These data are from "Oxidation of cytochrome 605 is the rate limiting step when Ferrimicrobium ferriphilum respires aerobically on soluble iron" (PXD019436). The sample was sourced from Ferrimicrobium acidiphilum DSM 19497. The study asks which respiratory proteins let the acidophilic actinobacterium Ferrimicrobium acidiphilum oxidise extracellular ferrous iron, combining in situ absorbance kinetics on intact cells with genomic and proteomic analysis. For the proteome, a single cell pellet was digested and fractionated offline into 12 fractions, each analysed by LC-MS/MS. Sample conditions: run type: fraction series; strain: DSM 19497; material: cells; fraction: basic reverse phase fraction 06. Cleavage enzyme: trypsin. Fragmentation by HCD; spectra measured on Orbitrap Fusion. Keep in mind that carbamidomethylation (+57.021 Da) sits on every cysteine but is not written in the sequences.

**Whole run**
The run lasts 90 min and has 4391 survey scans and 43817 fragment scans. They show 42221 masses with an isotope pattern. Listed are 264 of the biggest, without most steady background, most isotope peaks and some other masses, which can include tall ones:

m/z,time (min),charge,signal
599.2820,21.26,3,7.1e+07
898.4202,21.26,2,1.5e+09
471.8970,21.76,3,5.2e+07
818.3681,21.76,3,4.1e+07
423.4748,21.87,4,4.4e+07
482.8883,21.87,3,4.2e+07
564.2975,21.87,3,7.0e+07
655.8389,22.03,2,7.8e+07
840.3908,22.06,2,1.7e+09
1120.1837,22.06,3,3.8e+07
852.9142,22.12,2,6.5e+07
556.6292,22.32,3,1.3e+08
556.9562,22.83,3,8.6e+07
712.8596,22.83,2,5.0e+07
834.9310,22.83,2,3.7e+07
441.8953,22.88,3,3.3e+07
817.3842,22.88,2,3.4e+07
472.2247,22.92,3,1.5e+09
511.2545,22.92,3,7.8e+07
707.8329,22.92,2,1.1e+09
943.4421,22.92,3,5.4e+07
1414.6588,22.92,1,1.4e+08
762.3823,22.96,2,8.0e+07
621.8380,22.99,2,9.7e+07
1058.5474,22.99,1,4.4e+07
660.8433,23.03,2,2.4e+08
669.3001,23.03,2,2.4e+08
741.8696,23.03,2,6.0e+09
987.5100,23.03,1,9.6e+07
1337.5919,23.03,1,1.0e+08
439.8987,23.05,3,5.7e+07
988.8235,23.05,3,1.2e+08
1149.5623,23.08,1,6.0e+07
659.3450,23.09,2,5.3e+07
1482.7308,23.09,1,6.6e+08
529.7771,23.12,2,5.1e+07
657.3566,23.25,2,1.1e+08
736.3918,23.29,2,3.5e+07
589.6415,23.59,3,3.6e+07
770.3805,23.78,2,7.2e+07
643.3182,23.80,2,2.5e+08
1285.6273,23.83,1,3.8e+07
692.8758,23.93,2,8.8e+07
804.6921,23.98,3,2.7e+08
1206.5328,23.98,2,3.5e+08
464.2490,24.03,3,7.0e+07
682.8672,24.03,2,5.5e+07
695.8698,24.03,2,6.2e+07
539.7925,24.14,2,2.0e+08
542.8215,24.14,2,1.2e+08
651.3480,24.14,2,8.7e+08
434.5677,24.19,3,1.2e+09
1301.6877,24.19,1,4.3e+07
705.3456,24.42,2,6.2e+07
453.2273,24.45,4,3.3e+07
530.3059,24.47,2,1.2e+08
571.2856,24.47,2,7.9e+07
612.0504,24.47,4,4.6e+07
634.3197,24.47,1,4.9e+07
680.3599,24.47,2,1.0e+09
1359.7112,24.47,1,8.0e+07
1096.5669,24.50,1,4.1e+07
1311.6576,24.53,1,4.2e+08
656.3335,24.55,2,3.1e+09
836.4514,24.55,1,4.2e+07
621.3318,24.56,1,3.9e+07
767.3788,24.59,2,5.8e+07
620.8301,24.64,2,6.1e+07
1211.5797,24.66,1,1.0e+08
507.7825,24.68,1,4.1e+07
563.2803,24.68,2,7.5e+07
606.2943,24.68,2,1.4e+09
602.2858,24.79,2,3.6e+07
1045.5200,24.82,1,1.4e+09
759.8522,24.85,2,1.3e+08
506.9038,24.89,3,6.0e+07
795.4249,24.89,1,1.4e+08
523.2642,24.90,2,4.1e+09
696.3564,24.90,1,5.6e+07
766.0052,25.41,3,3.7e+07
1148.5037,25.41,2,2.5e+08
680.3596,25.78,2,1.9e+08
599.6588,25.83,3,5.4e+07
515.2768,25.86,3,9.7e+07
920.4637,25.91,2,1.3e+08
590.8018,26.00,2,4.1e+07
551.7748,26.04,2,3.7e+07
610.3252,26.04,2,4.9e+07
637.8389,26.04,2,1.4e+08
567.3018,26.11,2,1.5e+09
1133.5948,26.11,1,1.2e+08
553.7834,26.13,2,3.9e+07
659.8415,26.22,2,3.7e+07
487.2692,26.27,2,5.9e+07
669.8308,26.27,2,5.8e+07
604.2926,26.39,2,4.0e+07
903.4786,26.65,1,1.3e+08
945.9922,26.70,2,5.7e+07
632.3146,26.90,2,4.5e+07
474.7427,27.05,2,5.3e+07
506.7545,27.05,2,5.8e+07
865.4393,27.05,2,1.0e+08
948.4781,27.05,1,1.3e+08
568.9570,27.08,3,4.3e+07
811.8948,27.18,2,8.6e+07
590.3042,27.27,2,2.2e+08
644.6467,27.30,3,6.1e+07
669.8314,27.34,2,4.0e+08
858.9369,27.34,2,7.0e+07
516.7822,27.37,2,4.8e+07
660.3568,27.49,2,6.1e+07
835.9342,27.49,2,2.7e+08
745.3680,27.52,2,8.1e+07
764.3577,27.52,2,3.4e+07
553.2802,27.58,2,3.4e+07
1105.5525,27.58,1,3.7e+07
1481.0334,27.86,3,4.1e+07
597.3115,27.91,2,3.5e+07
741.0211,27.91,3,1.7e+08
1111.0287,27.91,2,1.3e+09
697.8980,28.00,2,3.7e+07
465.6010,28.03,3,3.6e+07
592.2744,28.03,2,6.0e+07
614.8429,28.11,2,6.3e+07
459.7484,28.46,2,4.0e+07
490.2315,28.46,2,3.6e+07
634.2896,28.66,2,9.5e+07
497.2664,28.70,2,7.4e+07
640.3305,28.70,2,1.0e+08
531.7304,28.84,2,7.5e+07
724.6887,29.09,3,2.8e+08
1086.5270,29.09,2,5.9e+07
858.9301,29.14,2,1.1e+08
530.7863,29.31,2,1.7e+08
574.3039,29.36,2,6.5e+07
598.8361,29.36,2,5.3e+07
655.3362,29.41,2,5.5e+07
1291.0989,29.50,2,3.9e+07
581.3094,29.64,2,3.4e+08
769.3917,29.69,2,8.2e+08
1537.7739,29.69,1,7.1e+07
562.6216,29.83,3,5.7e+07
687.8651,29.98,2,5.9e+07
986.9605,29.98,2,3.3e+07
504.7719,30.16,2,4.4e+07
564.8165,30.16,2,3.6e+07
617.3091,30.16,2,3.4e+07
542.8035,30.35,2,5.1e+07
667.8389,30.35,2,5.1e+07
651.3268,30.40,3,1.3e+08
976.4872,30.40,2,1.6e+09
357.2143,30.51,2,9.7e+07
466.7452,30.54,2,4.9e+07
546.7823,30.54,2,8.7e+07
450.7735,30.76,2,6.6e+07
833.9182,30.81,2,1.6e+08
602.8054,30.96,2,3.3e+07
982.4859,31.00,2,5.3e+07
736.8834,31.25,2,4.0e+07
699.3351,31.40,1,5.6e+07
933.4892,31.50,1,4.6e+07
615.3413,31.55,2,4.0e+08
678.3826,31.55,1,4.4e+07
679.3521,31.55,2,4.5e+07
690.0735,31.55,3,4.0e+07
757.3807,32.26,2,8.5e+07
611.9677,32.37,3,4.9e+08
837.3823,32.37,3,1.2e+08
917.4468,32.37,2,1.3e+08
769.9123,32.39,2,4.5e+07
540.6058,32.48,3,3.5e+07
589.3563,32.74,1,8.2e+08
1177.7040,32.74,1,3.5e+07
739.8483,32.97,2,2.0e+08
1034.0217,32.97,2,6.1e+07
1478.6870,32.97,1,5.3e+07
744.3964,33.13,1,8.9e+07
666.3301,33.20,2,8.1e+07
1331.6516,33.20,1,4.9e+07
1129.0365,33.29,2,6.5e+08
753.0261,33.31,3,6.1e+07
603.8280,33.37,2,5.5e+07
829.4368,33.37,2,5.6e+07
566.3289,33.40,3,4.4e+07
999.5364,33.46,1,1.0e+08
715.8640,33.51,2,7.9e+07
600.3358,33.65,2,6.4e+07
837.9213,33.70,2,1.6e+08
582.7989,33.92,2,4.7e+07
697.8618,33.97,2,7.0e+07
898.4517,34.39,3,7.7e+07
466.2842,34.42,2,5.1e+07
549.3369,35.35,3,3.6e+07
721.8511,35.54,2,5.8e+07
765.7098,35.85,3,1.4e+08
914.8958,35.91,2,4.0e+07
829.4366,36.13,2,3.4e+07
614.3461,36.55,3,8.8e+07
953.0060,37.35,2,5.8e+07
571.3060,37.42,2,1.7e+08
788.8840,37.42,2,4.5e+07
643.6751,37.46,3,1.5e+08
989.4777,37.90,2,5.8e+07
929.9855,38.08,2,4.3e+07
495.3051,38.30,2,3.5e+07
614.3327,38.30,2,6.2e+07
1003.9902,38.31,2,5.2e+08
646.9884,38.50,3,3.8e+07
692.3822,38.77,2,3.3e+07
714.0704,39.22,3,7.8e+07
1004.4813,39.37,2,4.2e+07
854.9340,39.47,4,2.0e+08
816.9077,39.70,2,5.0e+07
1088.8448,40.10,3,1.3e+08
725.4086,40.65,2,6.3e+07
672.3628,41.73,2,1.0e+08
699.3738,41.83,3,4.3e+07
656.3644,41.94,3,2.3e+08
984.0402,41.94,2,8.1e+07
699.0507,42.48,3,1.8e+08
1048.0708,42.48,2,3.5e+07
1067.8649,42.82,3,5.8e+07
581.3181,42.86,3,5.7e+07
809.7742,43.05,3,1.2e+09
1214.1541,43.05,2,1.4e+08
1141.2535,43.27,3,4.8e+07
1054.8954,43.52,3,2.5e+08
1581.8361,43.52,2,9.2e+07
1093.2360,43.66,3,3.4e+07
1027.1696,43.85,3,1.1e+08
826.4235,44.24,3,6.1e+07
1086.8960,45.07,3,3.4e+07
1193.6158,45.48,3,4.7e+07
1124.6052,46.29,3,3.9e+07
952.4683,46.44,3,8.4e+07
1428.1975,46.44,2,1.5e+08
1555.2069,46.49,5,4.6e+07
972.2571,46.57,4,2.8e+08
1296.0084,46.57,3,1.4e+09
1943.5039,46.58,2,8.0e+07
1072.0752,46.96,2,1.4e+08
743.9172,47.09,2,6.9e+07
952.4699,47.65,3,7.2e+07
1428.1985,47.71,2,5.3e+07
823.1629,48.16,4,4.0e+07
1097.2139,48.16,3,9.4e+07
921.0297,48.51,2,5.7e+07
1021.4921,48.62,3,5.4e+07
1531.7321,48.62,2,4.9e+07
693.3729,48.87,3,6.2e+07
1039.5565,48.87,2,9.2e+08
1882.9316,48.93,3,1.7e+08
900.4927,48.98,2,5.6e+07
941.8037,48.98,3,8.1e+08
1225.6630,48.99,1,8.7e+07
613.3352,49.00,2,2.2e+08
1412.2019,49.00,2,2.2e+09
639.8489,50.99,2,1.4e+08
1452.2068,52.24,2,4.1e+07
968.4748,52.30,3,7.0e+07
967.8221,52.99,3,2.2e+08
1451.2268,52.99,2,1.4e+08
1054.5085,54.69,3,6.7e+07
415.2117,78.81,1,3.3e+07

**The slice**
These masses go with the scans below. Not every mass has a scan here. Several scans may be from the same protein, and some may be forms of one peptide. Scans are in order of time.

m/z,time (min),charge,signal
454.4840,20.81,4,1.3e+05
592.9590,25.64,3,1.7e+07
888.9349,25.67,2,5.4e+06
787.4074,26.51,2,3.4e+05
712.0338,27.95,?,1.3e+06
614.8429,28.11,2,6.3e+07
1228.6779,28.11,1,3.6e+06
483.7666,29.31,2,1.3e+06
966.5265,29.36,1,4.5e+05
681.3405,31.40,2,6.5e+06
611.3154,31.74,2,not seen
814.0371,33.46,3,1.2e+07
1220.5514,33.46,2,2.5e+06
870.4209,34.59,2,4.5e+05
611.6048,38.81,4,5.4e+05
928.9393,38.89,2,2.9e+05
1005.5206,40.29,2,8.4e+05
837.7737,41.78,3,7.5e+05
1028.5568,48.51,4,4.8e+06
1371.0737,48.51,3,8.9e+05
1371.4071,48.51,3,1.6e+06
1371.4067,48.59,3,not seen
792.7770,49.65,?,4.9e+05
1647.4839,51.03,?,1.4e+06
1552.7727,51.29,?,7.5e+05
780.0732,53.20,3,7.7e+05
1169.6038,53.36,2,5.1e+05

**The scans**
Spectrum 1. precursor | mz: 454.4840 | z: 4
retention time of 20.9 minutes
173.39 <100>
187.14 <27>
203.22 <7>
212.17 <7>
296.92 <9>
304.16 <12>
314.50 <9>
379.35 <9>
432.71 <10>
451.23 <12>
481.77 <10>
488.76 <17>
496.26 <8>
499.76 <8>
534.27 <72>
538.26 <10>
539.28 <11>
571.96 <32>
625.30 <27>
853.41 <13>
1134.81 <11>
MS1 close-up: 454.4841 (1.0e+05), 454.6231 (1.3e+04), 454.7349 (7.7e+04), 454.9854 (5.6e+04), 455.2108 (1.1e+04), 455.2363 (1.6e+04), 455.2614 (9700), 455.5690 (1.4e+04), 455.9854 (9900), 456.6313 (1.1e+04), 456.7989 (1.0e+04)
Leading candidate: TIDRGGKPHDLSSFER [99%]
Source protein: 3-oxoacyl-[acyl-carrier-protein] reductase FabG (fabG1, A0A0D8FXX1)
Marked peaks:
  304.16 y2
  451.23 y3
  538.26 y4
  853.41 y7
  534.27 y14^3+
  571.96 y15^3+
  481.77 b9^2+
  539.28 b10^2+
  187.14 a2

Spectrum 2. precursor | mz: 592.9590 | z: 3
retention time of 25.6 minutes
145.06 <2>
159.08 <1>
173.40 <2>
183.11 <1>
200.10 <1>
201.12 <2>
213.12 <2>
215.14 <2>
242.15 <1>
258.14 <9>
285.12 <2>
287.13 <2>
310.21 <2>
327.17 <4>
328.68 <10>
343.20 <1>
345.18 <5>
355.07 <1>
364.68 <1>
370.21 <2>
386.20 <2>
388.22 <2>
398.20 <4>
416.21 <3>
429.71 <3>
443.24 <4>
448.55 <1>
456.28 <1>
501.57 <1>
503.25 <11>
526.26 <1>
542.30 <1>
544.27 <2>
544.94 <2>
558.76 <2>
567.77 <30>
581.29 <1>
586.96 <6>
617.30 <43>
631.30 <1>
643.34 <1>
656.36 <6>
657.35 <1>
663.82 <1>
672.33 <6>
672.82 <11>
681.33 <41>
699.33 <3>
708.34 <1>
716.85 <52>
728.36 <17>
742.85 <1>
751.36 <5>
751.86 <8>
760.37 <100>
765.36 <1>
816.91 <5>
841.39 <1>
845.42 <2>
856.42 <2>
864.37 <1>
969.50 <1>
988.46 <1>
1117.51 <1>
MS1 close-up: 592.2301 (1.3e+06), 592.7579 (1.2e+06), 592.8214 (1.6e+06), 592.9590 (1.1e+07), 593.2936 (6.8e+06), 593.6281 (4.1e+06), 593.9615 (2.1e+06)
Leading candidate: SGLSAQVEFSDGRPGGGR [99%]
Source protein: Uncharacterized protein (FEAC_07620, A0A0D8FVL6)
Marked peaks:
  443.24 y5
  656.36 y7
  328.68 y7^2+
  386.20 y8^2+
  429.71 y9^2+
  503.25 y10^2+
  567.77 y11^2+
  617.30 y12^2+
  681.33 y13^2+
  716.85 y14^2+
  760.37 y15^2+
  816.91 y16^2+
  544.94 y16^3+
  845.42 y17^2+
  145.06 b2
  258.14 b3
  345.18 b4
  416.21 b5
  544.27 b6
  643.34 b7
  841.39 y9-NH3
  1117.51 y11-NH3
  558.76 y11-H2O^2+
  672.33 y13-H2O^2+
  672.82 y13-NH3^2+
  708.34 y14-NH3^2+
  751.36 y15-H2O^2+
  751.86 y15-NH3^2+
  327.17 b4-H2O
  398.20 b5-H2O
  526.26 b6-H2O
  388.22 a5
  586.96 prec-H2O^3+
  159.08 int. SA
  183.11 int. LS-H2O
  200.10 int. AQ
  201.12 int. LS
  287.13 int. SAQ

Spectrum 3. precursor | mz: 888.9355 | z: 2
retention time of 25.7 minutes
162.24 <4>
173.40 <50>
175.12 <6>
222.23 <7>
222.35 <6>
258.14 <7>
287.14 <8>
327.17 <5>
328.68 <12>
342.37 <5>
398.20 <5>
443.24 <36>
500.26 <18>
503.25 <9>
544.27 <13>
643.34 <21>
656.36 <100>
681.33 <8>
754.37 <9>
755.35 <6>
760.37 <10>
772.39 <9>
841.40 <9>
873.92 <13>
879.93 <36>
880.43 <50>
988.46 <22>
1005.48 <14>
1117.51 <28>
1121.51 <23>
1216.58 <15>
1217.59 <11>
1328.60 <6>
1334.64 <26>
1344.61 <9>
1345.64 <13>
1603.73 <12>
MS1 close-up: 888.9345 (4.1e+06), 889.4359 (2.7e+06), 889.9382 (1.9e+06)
Same neutral mass as scan 2, at another charge and at about the same time. Recurring here: scan 2's b3, b6, b7, y5, y7, y10^2+, y13^2+ and y15^2+.
Leading candidate: SGLSAQVEFSDGRPGGGR [90%]
Source protein: Uncharacterized protein (FEAC_07620, A0A0D8FVL6)
Marked peaks:
  175.12 y1
  443.24 y5
  656.36 y7
  1005.48 y10
  503.25 y10^2+
  681.33 y13^2+
  760.37 y15^2+
  258.14 b3
  544.27 b6
  643.34 b7
  772.39 b8
  1121.51 b11
  1334.64 b13
  841.40 y9-NH3
  1117.51 y11-NH3
  1216.58 y12-NH3
  1344.61 y13-NH3
  398.20 b5-H2O
  754.37 b8-H2O
  755.35 b8-NH3
  879.93 prec-H2O^2+
  880.43 prec-NH3^2+
  287.14 int. SAQ

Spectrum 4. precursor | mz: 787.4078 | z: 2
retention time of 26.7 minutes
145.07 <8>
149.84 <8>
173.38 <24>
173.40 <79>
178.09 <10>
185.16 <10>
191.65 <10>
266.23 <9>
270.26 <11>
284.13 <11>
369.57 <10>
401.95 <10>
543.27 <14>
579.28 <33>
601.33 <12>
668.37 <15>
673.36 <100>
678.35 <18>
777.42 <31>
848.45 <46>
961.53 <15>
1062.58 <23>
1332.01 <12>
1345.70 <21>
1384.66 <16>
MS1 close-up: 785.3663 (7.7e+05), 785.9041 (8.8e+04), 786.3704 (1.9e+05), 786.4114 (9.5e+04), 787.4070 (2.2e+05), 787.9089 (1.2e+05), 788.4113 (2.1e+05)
Leading candidate: VEPGETIAVVGSSGSGK [90%]
Source protein: Putative multidrug export ATP-binding/permease protein (FEAC_01620, A0A0D8FY70)
Marked peaks:
  579.28 y7
  678.35 y8
  777.42 y9
  848.45 y10
  961.53 y11
  1062.58 y12
  1345.70 y15
  673.36 y15^2+
  284.13 int. EPG

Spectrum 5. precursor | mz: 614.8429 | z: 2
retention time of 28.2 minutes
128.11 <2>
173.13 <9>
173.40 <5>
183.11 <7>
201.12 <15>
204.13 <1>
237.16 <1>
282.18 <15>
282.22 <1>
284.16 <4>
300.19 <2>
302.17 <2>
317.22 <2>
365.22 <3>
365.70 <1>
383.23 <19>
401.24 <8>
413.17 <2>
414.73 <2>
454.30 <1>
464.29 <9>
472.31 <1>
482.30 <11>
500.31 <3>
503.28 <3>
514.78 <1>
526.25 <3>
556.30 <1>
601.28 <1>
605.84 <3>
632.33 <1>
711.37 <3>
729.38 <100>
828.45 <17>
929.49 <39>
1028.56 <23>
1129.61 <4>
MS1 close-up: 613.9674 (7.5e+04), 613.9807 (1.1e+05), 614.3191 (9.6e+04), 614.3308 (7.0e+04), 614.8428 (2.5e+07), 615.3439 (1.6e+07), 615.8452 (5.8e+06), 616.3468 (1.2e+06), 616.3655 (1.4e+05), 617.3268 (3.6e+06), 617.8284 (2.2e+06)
Leading candidate: VTVTVPQ[+0.9840]GELGK [99%]
Source protein: Uncharacterized protein (FEAC_07620, A0A0D8FVL6)
Marked peaks:
  204.13 y2
  317.22 y3
  503.28 y5
  632.33 y6
  729.38 y7
  828.45 y8
  414.73 y8^2+
  929.49 y9
  1028.56 y10
  514.78 y10^2+
  1129.61 y11
  201.12 b2
  300.19 b3
  401.24 b4
  500.31 b5
  711.37 y7-H2O
  556.30 y11-H2O^2+
  183.11 b2-H2O
  282.18 b3-H2O
  383.23 b4-H2O
  482.30 b5-H2O
  173.13 a2
  472.31 a5
  605.84 prec-H2O^2+
  284.16 int. TVT-H2O
  302.17 int. TVT
  413.17 int. PQ[+0.9840]GE
  526.25 int. PQ[+0.9840]GEL

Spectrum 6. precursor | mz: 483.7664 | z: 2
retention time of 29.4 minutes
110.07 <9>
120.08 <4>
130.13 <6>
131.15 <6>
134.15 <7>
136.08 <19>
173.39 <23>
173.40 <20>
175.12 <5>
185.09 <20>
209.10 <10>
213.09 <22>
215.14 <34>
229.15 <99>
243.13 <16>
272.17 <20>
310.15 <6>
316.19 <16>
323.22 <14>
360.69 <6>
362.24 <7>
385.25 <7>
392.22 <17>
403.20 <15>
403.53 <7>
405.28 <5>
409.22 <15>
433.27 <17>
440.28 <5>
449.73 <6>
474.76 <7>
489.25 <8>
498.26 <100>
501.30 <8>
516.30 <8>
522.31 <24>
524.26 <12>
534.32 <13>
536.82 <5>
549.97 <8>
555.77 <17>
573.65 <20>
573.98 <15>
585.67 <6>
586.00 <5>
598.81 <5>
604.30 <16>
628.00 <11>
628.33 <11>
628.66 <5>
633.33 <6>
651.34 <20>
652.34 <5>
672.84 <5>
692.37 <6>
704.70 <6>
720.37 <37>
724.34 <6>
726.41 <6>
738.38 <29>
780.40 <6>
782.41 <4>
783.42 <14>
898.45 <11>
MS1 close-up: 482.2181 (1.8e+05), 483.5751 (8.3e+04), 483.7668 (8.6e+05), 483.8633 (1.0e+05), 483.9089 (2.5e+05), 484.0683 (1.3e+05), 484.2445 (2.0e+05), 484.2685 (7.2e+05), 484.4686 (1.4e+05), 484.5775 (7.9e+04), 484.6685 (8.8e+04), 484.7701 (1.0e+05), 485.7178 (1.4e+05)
Leading candidate: HATVLESPL [99%]
Source protein: Carbon monoxide dehydrogenase medium chain (cutM2, A0A0D8FV11)
Marked peaks:
  229.15 y2
  316.19 y3
  209.10 b2
  310.15 b3
  409.22 b4
  522.31 b5
  651.34 b6
  738.38 b7
  633.33 b6-H2O
  720.37 b7-H2O
  360.69 b7-H2O^2+
  474.76 prec-H2O^2+
  110.07 immonium H

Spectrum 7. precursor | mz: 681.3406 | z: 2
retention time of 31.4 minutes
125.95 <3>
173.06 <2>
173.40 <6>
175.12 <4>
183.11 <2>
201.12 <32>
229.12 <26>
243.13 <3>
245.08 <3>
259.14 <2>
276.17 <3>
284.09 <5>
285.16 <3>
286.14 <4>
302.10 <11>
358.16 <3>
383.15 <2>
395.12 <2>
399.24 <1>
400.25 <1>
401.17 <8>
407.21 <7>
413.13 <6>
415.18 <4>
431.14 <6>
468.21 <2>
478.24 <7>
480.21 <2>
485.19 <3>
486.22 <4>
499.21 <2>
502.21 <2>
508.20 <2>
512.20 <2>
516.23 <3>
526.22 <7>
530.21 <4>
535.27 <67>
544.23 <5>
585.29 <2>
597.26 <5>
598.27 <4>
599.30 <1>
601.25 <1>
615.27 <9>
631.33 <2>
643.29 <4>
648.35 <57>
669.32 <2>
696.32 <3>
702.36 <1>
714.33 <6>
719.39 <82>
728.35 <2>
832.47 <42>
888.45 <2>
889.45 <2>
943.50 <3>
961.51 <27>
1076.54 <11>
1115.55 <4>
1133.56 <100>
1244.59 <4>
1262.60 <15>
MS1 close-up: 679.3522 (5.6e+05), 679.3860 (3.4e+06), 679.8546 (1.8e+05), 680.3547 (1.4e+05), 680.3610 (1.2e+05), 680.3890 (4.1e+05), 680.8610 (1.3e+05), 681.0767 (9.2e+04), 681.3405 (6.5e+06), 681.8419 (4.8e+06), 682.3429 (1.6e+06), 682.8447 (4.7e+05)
Leading candidate: VEGDELAIGAMTR [99%]
Source protein: Carbon monoxide dehydrogenase medium chain (cutM2, A0A0D8FV11)
Marked peaks:
  175.12 y1
  276.17 y2
  407.21 y3
  478.24 y4
  535.27 y5
  648.35 y6
  719.39 y7
  832.47 y8
  961.51 y9
  1076.54 y10
  1133.56 y11
  1262.60 y12
  229.12 b2
  286.14 b3
  401.17 b4
  530.21 b5
  643.29 b6
  714.33 b7
  259.14 y2-NH3
  631.33 y6-NH3
  702.36 y7-NH3
  943.50 y9-H2O
  1115.55 y11-H2O
  1244.59 y12-H2O
  383.15 b4-H2O
  512.20 b5-H2O
  696.32 b7-H2O
  201.12 a2
  502.21 a5
  173.06 int. GD
  243.13 int. EL
  245.08 int. DE
  284.09 int. EGD-H2O
  302.10 int. EGD
  358.16 int. DEL
  415.18 int. GDEL
  431.14 int. EGDE

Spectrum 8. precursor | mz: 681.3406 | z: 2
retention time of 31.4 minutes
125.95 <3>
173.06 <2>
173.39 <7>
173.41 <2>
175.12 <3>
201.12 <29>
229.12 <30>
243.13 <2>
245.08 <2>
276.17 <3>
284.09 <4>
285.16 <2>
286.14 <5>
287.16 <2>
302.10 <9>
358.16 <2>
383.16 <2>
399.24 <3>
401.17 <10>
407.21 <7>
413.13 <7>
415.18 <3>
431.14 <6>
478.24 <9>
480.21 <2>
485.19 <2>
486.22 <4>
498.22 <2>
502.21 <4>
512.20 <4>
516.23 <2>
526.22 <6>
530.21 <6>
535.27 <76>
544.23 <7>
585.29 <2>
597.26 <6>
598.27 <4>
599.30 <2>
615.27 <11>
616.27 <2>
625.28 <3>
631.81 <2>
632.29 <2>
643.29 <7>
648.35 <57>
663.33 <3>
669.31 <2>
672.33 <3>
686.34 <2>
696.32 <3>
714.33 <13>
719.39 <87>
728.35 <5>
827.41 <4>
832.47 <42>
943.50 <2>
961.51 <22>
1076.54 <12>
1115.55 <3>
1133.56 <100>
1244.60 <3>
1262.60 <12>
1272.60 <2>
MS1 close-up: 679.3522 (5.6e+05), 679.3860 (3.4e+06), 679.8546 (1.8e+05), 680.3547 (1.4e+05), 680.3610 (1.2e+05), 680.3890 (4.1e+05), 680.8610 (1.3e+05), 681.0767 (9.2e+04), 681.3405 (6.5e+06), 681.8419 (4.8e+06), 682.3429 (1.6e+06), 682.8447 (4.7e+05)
The same precursor as scan 7 and at about the same time. Recurring here: scan 7's y5, y6, y7, y8, y9, y10, y11 and y12.
Leading candidate: VEGDELAIGAMTR [99%]
Source protein: Carbon monoxide dehydrogenase medium chain (cutM2, A0A0D8FV11)
Marked peaks:
  175.12 y1
  276.17 y2
  407.21 y3
  478.24 y4
  535.27 y5
  648.35 y6
  719.39 y7
  832.47 y8
  961.51 y9
  1076.54 y10
  1133.56 y11
  1262.60 y12
  631.81 y12^2+
  229.12 b2
  286.14 b3
  401.17 b4
  530.21 b5
  643.29 b6
  714.33 b7
  827.41 b8
  943.50 y9-H2O
  1115.55 y11-H2O
  1244.60 y12-H2O
  383.16 b4-H2O
  512.20 b5-H2O
  625.28 b6-H2O
  696.32 b7-H2O
  201.12 a2
  502.21 a5
  686.34 a7
  672.33 prec-H2O^2+
  173.06 int. GD
  243.13 int. EL
  245.08 int. DE
  284.09 int. EGD-H2O
  302.10 int. EGD
  358.16 int. DEL
  415.18 int. GDEL
  431.14 int. EGDE

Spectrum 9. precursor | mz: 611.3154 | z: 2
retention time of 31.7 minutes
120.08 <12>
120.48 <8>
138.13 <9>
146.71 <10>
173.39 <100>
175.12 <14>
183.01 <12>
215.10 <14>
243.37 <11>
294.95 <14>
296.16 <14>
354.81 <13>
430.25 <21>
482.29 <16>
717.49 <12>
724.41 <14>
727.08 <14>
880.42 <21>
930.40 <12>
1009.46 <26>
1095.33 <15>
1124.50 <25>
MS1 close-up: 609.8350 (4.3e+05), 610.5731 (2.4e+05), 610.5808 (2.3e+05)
Leading candidate: [-17.0265]-QLASDLEIGHR [80%]; alternatively anything else [20%]
Source protein: GDP-mannose-dependent alpha-(1-6)-phosphatidylinositol monomannoside mannosyltransferase (pimB2, A0A0D8FTE8), if the peptide is right
Marked peaks:
  175.12 y1
  482.29 y4
  724.41 y6
  296.16 b3

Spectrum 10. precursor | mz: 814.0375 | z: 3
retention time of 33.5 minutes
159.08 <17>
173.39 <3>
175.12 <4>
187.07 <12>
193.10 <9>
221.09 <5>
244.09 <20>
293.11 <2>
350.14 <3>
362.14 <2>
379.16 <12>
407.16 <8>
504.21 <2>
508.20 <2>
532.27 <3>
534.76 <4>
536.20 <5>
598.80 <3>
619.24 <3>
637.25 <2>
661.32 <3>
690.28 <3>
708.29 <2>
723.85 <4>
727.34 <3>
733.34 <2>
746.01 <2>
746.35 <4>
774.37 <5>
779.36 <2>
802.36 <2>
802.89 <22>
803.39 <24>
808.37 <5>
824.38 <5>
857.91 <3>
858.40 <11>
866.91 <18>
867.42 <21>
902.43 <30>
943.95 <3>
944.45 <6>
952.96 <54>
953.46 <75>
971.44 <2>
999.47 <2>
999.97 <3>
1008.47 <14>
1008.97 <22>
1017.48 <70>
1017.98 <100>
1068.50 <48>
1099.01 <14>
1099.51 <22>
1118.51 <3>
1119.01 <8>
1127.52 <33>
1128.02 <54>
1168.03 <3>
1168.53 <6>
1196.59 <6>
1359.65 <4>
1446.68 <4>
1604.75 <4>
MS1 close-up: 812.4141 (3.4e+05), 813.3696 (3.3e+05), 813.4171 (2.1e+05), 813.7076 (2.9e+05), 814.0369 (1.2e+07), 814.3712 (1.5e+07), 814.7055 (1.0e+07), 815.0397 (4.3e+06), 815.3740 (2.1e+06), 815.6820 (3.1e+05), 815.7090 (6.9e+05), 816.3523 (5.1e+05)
Leading candidate: DAGYQ[+0.9840]TAQGTSYKPFYEELDR [99%]
Source protein: DUF8094 domain-containing protein (FEAC_28360, A0A0D8FQL1)
Marked peaks:
  175.12 y1
  532.27 y4
  661.32 y5
  824.38 y6
  971.44 y7
  1068.50 y8
  534.76 y8^2+
  1196.59 y9
  598.80 y9^2+
  1359.65 y10
  723.85 y11^2+
  774.37 y12^2+
  1604.75 y13
  802.89 y13^2+
  866.91 y14^2+
  902.43 y15^2+
  952.96 y16^2+
  1017.48 y17^2+
  1099.01 y18^2+
  1127.52 y19^2+
  187.07 b2
  244.09 b3
  407.16 b4
  536.20 b5
  637.25 b6
  708.29 b7
  857.91 y14-H2O^2+
  858.40 y14-NH3^2+
  943.95 y16-H2O^2+
  944.45 y16-NH3^2+
  1008.47 y17-H2O^2+
  1008.97 y17-NH3^2+
  1118.51 y19-H2O^2+
  1119.01 y19-NH3^2+
  619.24 b6-H2O
  690.28 b7-H2O
  159.08 a2
  379.16 a4
  508.20 a5
  808.37 prec-NH3^3+
  193.10 int. GY-CO
  221.09 int. GY
  293.11 int. YQ[+0.9840]
  350.14 int. GYQ[+0.9840]
  803.39 y13^2+ 13C
  867.42 y14^2+ 13C
  953.46 y16^2+ 13C
  1017.98 y17^2+ 13C
  1099.51 y18^2+ 13C
  1128.02 y19^2+ 13C

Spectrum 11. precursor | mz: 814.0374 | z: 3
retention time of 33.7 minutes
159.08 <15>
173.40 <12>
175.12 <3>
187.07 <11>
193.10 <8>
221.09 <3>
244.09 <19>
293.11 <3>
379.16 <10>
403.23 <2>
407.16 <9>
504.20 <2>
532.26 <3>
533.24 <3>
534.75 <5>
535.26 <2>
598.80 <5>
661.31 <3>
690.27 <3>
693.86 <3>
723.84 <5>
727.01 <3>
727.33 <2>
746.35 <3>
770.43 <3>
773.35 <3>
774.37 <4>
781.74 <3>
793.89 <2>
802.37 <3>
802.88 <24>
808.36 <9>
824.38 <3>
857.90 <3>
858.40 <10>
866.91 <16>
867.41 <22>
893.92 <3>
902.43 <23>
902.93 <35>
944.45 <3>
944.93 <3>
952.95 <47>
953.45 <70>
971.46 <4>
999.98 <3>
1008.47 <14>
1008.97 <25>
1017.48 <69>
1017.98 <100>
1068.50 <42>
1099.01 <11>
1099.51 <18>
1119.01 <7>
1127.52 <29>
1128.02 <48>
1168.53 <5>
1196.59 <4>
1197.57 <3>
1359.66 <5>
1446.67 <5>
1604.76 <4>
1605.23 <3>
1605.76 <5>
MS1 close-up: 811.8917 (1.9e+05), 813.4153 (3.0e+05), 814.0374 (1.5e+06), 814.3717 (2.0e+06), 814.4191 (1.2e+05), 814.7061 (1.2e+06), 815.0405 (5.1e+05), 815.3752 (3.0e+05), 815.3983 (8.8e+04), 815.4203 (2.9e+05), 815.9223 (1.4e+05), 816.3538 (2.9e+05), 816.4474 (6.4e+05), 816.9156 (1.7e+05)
Same precursor as scan 10 and at about the same time. The peaks in common include scan 10's y13, y13^2+, y14^2+, y15^2+, y16^2+, y17^2+, y18^2+ and y19^2+.
Leading candidate: DAGYQ[+0.9840]TAQGTSYKPFYEELDR [95%]
Source protein: DUF8094 domain-containing protein (FEAC_28360, A0A0D8FQL1)
Marked peaks:
  175.12 y1
  403.23 y3
  661.31 y5
  824.38 y6
  1068.50 y8
  534.75 y8^2+
  1196.59 y9
  598.80 y9^2+
  1359.66 y10
  723.84 y11^2+
  774.37 y12^2+
  1604.76 y13
  802.88 y13^2+
  866.91 y14^2+
  902.43 y15^2+
  952.95 y16^2+
  1017.48 y17^2+
  1099.01 y18^2+
  1127.52 y19^2+
  187.07 b2
  244.09 b3
  407.16 b4
  793.89 y13-H2O^2+
  857.90 y14-H2O^2+
  858.40 y14-NH3^2+
  893.92 y15-NH3^2+
  944.45 y16-NH3^2+
  1008.47 y17-H2O^2+
  1008.97 y17-NH3^2+
  1119.01 y19-NH3^2+
  690.27 b7-H2O
  159.08 a2
  379.16 a4
  808.36 prec-NH3^3+
  193.10 int. GY-CO
  221.09 int. GY
  293.11 int. YQ[+0.9840]
  867.41 y14^2+ 13C
  902.93 y15^2+ 13C
  953.45 y16^2+ 13C
  1017.98 y17^2+ 13C
  1099.51 y18^2+ 13C
  1128.02 y19^2+ 13C
  1605.76 y13 13C

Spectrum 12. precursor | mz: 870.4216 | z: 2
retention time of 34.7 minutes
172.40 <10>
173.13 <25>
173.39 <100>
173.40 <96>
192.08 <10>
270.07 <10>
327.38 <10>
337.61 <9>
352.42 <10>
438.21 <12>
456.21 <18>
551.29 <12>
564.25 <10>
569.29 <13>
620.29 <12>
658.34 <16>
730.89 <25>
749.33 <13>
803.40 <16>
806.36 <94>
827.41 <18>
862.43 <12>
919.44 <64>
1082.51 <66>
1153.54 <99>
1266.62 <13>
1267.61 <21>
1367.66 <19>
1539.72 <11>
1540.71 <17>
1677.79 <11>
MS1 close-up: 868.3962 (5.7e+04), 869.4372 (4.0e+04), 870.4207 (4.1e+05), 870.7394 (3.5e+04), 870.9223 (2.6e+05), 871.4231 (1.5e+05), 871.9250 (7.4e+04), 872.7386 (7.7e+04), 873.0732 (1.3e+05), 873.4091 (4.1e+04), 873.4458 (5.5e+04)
Leading candidate: SLGDTIAYIGEGDDVSK [99%]
Source protein: GIY-YIG domain-containing protein (FEAC_14220, A0A0D8FUK1)
Marked peaks:
  620.29 y6
  749.33 y7
  806.36 y8
  919.44 y9
  1082.51 y10
  1153.54 y11
  1266.62 y12
  1367.66 y13
  1539.72 y15
  658.34 b7
  456.21 b5-H2O
  569.29 b6-H2O
  803.40 b8-H2O
  173.13 a2
  1540.71 y15 13C

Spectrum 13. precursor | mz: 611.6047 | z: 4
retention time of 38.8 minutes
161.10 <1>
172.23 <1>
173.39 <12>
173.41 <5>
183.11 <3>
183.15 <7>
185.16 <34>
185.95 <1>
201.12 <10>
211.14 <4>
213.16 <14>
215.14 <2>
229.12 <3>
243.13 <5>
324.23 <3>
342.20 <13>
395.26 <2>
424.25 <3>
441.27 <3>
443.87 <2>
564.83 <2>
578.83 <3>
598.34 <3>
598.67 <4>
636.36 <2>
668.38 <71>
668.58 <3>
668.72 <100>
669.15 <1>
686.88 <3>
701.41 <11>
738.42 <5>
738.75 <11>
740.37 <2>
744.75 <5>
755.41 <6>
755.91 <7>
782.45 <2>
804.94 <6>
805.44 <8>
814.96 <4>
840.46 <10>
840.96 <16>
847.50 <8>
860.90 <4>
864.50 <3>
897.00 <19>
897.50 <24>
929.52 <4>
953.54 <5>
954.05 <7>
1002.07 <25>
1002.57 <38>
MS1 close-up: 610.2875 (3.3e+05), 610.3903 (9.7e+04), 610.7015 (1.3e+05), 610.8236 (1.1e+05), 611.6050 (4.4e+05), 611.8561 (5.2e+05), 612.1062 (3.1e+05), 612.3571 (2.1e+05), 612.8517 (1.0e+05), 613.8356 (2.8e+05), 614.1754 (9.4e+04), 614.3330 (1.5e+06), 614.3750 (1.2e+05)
Leading candidate: VIEVPILAVHSLTSHPYVIVEK [90%]
Source protein: Macrolide export protein MacA (macA, A0A0D8FQC7)
Marked peaks:
  847.50 y7
  424.25 y7^2+
  686.88 y12^2+
  755.41 y13^2+
  804.94 y14^2+
  840.46 y15^2+
  897.00 y16^2+
  598.34 y16^3+
  953.54 y17^2+
  1002.07 y18^2+
  668.38 y18^3+
  701.41 y19^3+
  213.16 b2
  342.20 b3
  441.27 b4
  185.16 a2
  183.11 int. SL-H2O
  183.15 int. PI-CO
  201.12 int. SL
  211.14 int. PI
  215.14 int. LT
  229.12 int. EV
  243.13 int. IE
  324.23 int. PIL
  395.26 int. PILA
  598.67 y16^3+ 13C
  668.72 y18^3+ 13C
  755.91 y13^2+ 13C
  805.44 y14^2+ 13C
  840.96 y15^2+ 13C
  897.50 y16^2+ 13C
  954.05 y17^2+ 13C
  1002.57 y18^2+ 13C

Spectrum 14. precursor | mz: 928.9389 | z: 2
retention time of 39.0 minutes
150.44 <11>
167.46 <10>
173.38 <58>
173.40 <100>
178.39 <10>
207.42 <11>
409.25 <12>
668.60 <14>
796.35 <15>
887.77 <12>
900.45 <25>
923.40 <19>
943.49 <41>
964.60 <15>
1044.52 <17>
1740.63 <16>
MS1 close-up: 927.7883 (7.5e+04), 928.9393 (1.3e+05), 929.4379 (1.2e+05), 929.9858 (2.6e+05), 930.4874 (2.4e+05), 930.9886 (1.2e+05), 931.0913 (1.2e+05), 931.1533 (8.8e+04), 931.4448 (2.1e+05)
Leading candidate: [-17.0265]-QLLADCETPDSGVLEAR [60%]; alternatively anything else [40%]
Source protein: 6-phosphogluconolactonase (pgl, A0A0D8FY26), if the peptide is right
Marked peaks:
  943.49 y9
  1044.52 y10
  409.25 b4

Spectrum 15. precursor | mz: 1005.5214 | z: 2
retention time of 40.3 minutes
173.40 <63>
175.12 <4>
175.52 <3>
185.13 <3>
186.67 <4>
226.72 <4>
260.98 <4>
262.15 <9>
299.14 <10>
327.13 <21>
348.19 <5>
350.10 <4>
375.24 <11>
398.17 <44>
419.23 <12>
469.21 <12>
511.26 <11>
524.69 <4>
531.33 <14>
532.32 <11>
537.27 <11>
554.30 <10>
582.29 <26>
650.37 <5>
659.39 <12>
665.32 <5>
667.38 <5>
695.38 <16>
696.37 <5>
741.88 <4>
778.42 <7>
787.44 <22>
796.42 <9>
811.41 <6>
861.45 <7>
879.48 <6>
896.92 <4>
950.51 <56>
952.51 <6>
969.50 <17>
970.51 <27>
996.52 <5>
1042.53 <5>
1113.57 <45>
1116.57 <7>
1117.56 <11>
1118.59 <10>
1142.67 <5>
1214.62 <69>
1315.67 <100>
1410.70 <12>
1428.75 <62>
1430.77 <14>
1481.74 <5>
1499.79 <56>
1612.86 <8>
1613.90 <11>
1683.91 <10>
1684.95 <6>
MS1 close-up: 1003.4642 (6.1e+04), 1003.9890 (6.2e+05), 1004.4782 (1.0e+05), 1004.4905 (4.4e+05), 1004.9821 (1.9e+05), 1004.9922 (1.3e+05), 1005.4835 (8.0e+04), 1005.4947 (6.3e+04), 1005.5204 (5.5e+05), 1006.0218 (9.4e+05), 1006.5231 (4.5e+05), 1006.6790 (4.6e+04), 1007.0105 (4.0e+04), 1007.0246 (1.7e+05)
Leading candidate: YYALALTTYYQQGVLSR [99%]
Source protein: DUF8094 domain-containing protein (FEAC_28360, A0A0D8FQL1)
Marked peaks:
  175.12 y1
  262.15 y2
  375.24 y3
  531.33 y5
  659.39 y6
  787.44 y7
  950.51 y8
  1113.57 y9
  1214.62 y10
  1315.67 y11
  1428.75 y12
  1499.79 y13
  1683.91 y15
  327.13 b2
  398.17 b3
  511.26 b4
  582.29 b5
  695.38 b6
  741.88 y13-NH3^2+
  778.42 b7-H2O
  1042.53 b9-H2O
  299.14 a2
  554.30 a5
  667.38 a6
  996.52 prec-H2O^2+
  185.13 int. AL
  348.19 int. YAL
  419.23 int. YALA

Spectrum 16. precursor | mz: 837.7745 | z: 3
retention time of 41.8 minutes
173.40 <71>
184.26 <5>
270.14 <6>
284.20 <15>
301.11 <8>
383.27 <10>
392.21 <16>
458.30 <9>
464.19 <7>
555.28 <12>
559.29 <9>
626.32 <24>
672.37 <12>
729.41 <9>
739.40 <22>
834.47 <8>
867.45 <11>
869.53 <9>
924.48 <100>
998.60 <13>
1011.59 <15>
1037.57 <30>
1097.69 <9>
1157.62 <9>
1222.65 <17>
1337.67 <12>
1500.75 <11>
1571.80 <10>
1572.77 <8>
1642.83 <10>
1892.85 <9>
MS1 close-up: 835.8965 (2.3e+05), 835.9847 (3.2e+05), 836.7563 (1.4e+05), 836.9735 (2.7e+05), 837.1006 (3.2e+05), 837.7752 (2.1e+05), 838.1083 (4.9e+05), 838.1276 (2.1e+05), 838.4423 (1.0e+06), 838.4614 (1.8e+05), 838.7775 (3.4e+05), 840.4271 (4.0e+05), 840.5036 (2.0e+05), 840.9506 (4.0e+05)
Leading candidate: GLIVNTASIAAYDGQIGQLAYSASK [99%]
Source protein: 3-oxoacyl-[acyl-carrier-protein] reductase FabG (fabG1, A0A0D8FXX1)
Marked peaks:
  392.21 y4
  555.28 y5
  626.32 y6
  739.40 y7
  867.45 y8
  924.48 y9
  1037.57 y10
  1222.65 y12
  1337.67 y13
  1500.75 y14
  1571.80 y15
  1642.83 y16
  284.20 b3
  383.27 b4
  869.53 b9
  1011.59 b11
  1157.62 b12-NH3
  301.11 int. DGQ

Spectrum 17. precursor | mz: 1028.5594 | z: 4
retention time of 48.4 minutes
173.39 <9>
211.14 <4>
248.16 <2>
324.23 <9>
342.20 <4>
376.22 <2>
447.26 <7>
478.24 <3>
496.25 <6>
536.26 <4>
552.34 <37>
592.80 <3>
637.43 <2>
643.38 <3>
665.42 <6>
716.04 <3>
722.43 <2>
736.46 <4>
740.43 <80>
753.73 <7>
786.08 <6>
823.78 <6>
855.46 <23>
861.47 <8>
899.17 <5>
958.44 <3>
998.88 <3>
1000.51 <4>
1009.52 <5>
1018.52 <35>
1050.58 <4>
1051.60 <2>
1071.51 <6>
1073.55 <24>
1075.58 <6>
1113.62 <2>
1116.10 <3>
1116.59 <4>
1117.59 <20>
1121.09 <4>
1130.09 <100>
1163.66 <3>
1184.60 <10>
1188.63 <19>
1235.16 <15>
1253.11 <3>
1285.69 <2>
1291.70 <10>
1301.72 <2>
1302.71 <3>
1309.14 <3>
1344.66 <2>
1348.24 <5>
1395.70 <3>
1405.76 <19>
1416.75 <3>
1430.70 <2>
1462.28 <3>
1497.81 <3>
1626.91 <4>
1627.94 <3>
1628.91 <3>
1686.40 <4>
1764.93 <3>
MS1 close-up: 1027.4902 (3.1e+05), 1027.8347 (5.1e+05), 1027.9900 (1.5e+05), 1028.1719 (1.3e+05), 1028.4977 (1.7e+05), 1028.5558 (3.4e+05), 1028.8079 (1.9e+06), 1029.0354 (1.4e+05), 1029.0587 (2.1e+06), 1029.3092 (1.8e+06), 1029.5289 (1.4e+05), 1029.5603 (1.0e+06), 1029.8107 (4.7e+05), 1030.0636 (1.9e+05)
Leading candidate: HSATVPDSYLLPAASGLHSIQIPLLLDIAVYDPPVAQTK [99%]
Source protein: DUF8094 domain-containing protein (FEAC_28360, A0A0D8FQL1)
Marked peaks:
  248.16 y2
  376.22 y3
  447.26 y4
  643.38 y6
  740.43 y7
  855.46 y8
  1018.52 y9
  1117.59 y10
  1188.63 y11
  1301.72 y12
  1416.75 y13
  496.25 b5
  958.44 b9
  1071.51 b10
  536.26 b10^2+
  1184.60 b11
  592.80 b11^2+
  1009.52 b20^2+
  1073.55 b21^2+
  716.04 b21^3+
  1130.09 b22^2+
  753.73 b22^3+
  786.08 b23^3+
  1235.16 b24^2+
  823.78 b24^3+
  1291.70 b25^2+
  861.47 b25^3+
  1348.24 b26^2+
  899.17 b26^3+
  1405.76 b27^2+
  1497.81 b29^2+
  998.88 b29^3+
  1686.40 b32^2+
  722.43 y7-H2O
  1000.51 y9-H2O
  478.24 b5-H2O
  1121.09 b22-H2O^2+
  211.14 int. LP
  324.23 int. LLP
  342.20 int. LLD
  552.34 int. PLLLD
  665.42 int. PLLLDI

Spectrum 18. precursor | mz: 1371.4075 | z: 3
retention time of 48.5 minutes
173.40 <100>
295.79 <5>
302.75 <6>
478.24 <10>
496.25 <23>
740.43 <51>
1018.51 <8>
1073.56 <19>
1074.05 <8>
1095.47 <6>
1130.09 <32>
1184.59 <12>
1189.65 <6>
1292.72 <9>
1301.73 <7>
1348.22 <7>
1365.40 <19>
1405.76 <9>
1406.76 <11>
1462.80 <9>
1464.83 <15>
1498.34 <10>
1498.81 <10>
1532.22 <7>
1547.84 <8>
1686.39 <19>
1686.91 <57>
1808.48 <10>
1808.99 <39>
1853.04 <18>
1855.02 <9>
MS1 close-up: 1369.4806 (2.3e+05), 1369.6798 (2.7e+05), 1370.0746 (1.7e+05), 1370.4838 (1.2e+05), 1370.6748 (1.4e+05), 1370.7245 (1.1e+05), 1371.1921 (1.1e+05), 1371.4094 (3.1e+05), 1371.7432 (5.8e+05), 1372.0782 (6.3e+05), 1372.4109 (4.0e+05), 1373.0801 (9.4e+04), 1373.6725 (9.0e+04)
Leading candidate: HSATVPDSYLLPAASGLHSIQIPLLLDIAVYDPPVAQTK picked at isotope +1 [45%]; alternatively HSATVPDSYLLPAASGLHSIQ[+0.9840]IPLLLDIAVYDPPVAQTK [5%]; alternatively anything else [50%]
Source protein: DUF8094 domain-containing protein (FEAC_28360, A0A0D8FQL1), if the peptide is right
Marked peaks (top candidate):
  740.43 y7
  1018.51 y9
  1853.04 y17
  1808.48 y34^2+
  496.25 b5
  1184.59 b11
  1073.56 b21^2+
  1130.09 b22^2+
  1405.76 b27^2+
  1686.39 b32^2+
  1292.72 y24-NH3^2+
  478.24 b5-H2O
  1365.40 prec-NH3^3+
  1686.91 b32^2+ 13C
  1808.99 y34^2+ 13C

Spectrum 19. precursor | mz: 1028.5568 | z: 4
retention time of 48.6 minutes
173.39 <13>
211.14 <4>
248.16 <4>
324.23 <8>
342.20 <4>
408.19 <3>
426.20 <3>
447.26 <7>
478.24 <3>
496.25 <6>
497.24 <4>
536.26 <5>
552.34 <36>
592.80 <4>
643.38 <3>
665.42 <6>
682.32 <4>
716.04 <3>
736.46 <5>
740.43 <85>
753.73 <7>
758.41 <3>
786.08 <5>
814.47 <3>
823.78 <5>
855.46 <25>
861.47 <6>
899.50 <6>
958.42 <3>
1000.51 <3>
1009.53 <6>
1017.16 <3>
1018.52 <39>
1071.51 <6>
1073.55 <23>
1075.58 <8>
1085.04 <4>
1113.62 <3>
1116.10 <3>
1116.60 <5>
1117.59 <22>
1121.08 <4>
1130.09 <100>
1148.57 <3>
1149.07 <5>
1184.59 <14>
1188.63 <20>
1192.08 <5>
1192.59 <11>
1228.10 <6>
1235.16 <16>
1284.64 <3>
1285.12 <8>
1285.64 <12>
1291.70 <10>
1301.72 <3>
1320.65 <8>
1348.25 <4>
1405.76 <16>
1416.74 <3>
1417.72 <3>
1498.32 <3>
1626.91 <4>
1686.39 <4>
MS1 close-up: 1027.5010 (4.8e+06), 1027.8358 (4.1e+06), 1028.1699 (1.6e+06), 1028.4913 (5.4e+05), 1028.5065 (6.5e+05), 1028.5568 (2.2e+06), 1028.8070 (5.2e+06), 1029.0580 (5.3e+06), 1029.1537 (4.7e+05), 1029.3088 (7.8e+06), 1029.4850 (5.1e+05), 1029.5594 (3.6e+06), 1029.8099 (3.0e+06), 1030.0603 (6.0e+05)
The same precursor as scan 17 and at about the same time. Shared peaks include scan 17's y4, y6, y7, y8, y9, y10, y11 and y13.
Leading candidate: HSATVPDSYLLPAASGLHSIQIPLLLDIAVYDPPVAQTK [99%]
Source protein: DUF8094 domain-containing protein (FEAC_28360, A0A0D8FQL1)
Marked peaks:
  248.16 y2
  447.26 y4
  643.38 y6
  740.43 y7
  855.46 y8
  1018.52 y9
  1117.59 y10
  1188.63 y11
  1416.74 y13
  496.25 b5
  958.42 b9
  1071.51 b10
  536.26 b10^2+
  1184.59 b11
  592.80 b11^2+
  1009.53 b20^2+
  1073.55 b21^2+
  716.04 b21^3+
  1130.09 b22^2+
  753.73 b22^3+
  786.08 b23^3+
  1235.16 b24^2+
  823.78 b24^3+
  1291.70 b25^2+
  861.47 b25^3+
  1348.25 b26^2+
  1405.76 b27^2+
  1686.39 b32^2+
  1000.51 y9-H2O
  478.24 b5-H2O
  1121.08 b22-H2O^2+
  211.14 int. LP
  324.23 int. LLP
  342.20 int. LLD
  552.34 int. PLLLD
  665.42 int. PLLLDI

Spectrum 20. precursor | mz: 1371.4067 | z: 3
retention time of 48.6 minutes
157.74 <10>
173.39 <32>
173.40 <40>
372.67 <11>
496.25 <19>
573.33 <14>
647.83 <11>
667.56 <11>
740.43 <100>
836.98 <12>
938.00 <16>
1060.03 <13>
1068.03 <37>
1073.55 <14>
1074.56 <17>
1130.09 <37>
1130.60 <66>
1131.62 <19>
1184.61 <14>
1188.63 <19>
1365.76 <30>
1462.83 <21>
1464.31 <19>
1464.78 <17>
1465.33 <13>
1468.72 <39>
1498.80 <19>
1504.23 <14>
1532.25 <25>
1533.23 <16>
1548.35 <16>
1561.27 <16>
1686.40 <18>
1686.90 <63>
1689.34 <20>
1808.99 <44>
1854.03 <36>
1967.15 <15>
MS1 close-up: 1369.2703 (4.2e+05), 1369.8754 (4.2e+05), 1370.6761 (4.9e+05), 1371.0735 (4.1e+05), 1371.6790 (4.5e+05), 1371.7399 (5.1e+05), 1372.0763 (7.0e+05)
Leading candidate: no reliable match

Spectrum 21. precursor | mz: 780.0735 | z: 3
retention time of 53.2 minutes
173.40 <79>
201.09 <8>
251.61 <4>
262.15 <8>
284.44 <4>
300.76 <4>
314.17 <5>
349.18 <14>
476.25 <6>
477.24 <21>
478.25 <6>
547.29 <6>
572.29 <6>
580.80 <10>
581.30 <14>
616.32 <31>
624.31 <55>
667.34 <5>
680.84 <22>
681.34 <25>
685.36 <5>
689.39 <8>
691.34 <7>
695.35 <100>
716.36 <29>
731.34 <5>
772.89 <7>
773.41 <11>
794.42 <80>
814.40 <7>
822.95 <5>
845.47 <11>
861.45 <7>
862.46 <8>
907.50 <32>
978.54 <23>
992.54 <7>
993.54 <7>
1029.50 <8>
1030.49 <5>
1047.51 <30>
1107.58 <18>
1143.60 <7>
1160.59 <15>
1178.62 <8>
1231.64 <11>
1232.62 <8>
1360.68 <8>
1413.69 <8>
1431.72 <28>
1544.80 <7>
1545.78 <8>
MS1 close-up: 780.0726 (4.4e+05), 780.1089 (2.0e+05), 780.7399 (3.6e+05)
Leading candidate: LGFSAAGSGLGELAEALVAFQSSR [99%]
Source protein: N-acetylmuramoyl-L-alanine amidase CwlA (cwlA, A0A0D8FU26)
Marked peaks:
  262.15 y2
  349.18 y3
  477.24 y4
  624.31 y5
  695.35 y6
  794.42 y7
  907.50 y8
  978.54 y9
  1107.58 y10
  1178.62 y11
  476.25 b5
  547.29 b6
  691.34 b8
  861.45 b10
  1047.51 b12
  1160.59 b13
  1231.64 b14
  1360.68 b15
  1431.72 b16
  1544.80 b17
  581.30 y11-NH3^2+
  1029.50 b12-H2O
  201.09 int. AE
  314.17 int. ELA

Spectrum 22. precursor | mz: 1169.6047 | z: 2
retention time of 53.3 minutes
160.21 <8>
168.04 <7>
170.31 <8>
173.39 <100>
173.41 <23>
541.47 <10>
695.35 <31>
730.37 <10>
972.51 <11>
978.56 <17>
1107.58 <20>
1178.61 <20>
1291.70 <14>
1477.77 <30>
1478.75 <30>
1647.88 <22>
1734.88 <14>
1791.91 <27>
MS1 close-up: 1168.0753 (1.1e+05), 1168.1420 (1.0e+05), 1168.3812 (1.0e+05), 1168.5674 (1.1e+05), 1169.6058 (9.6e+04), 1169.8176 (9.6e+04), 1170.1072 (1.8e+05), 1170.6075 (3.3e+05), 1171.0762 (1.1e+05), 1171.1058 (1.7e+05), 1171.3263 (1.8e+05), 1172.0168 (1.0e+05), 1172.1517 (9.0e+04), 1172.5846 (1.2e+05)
Same neutral mass as scan 21, at another charge and at about the same time. Shared peaks include that scan's y6, y9, y10 and y11.
Leading candidate: LGFSAAGSGLGELAEALVAFQSSR [90%]
Source protein: N-acetylmuramoyl-L-alanine amidase CwlA (cwlA, A0A0D8FU26)
Marked peaks:
  695.35 y6
  978.56 y9
  1107.58 y10
  1178.61 y11
  1291.70 y12
  1477.77 y14
  1647.88 y16
  1734.88 y17
  1791.91 y18
  730.37 y14-H2O^2+

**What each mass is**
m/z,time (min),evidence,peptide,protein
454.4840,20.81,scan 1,TIDRGGKPHDLSSFER,fabG1
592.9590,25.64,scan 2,SGLSAQVEFSDGRPGGGR,Uncharacterized protein (A0A0D8FVL6)
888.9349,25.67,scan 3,SGLSAQVEFSDGRPGGGR,Uncharacterized protein (A0A0D8FVL6)
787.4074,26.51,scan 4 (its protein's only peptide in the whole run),VEPGETIAVVGSSGSGK,Putative multidrug export ATP-binding/permease protein (A0A0D8FY70) (rests on one peptide)
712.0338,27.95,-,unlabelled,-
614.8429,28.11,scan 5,VTVTVPQ[+0.9840]GELGK,Uncharacterized protein (A0A0D8FVL6)
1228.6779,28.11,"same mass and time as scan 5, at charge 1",VTVTVPQ[+0.9840]GELGK,Uncharacterized protein (A0A0D8FVL6)
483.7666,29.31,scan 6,HATVLESPL,cutM2
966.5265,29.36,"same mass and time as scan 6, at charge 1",HATVLESPL,cutM2
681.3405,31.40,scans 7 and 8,VEGDELAIGAMTR,cutM2
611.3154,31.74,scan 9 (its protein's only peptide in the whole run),[-17.0265]-QLASDLEIGHR (uncertain),"pimB2, if the peptide is right (rests on one peptide)"
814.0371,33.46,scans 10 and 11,DAGYQ[+0.9840]TAQGTSYKPFYEELDR,DUF8094 domain-containing protein (A0A0D8FQL1)
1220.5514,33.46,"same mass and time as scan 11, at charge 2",DAGYQ[+0.9840]TAQGTSYKPFYEELDR,DUF8094 domain-containing protein (A0A0D8FQL1)
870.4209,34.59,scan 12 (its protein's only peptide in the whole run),SLGDTIAYIGEGDDVSK,GIY-YIG domain-containing protein (A0A0D8FUK1) (rests on one peptide)
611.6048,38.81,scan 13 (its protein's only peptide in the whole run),VIEVPILAVHSLTSHPYVIVEK,macA (rests on one peptide)
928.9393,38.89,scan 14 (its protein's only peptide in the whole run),[-17.0265]-QLLADCETPDSGVLEAR (uncertain),"pgl, if the peptide is right (rests on one peptide)"
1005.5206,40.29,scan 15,YYALALTTYYQQGVLSR,DUF8094 domain-containing protein (A0A0D8FQL1)
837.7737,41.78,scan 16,GLIVNTASIAAYDGQIGQLAYSASK,fabG1
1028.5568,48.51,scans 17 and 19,HSATVPDSYLLPAASGLHSIQIPLLLDIAVYDPPVAQTK,DUF8094 domain-containing protein (A0A0D8FQL1)
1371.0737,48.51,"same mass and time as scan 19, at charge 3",HSATVPDSYLLPAASGLHSIQIPLLLDIAVYDPPVAQTK,DUF8094 domain-containing protein (A0A0D8FQL1)
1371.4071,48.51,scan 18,HSATVPDSYLLPAASGLHSIQIPLLLDIAVYDPPVAQTK picked at isotope +1 (only a guess),"DUF8094 domain-containing protein (A0A0D8FQL1), if the peptide is right"
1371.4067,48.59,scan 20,unlabelled,-
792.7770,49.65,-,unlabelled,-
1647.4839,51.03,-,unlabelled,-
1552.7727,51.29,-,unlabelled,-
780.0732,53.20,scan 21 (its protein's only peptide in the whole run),LGFSAAGSGLGELAEALVAFQSSR,cwlA (rests on one peptide)
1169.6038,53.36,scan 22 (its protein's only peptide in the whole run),LGFSAAGSGLGELAEALVAFQSSR,cwlA (rests on one peptide)

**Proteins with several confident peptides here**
- Scans 1 and 16: 2 peptides of 3-oxoacyl-[acyl-carrier-protein] reductase FabG (fabG1, A0A0D8FXX1). These scans cover residues 94-109 and 140-164 of its 254 residues.
- Scans 2, 3 and 5: 2 peptides of Uncharacterized protein (FEAC_07620, A0A0D8FVL6). These scans cover residues 79-90 and 113-130 of its 156 residues.
- Scans 6, 7 and 8: 2 peptides of Carbon monoxide dehydrogenase medium chain (cutM2, A0A0D8FV11). These scans cover residues 66-87 of its 291 residues.
- Scans 10, 11, 15, 17 and 19: 3 peptides of DUF8094 domain-containing protein (FEAC_28360, A0A0D8FQL1). These scans cover residues 106-126, 218-234 and 314-352 of its 378 residues. Scan 18 may belong here too.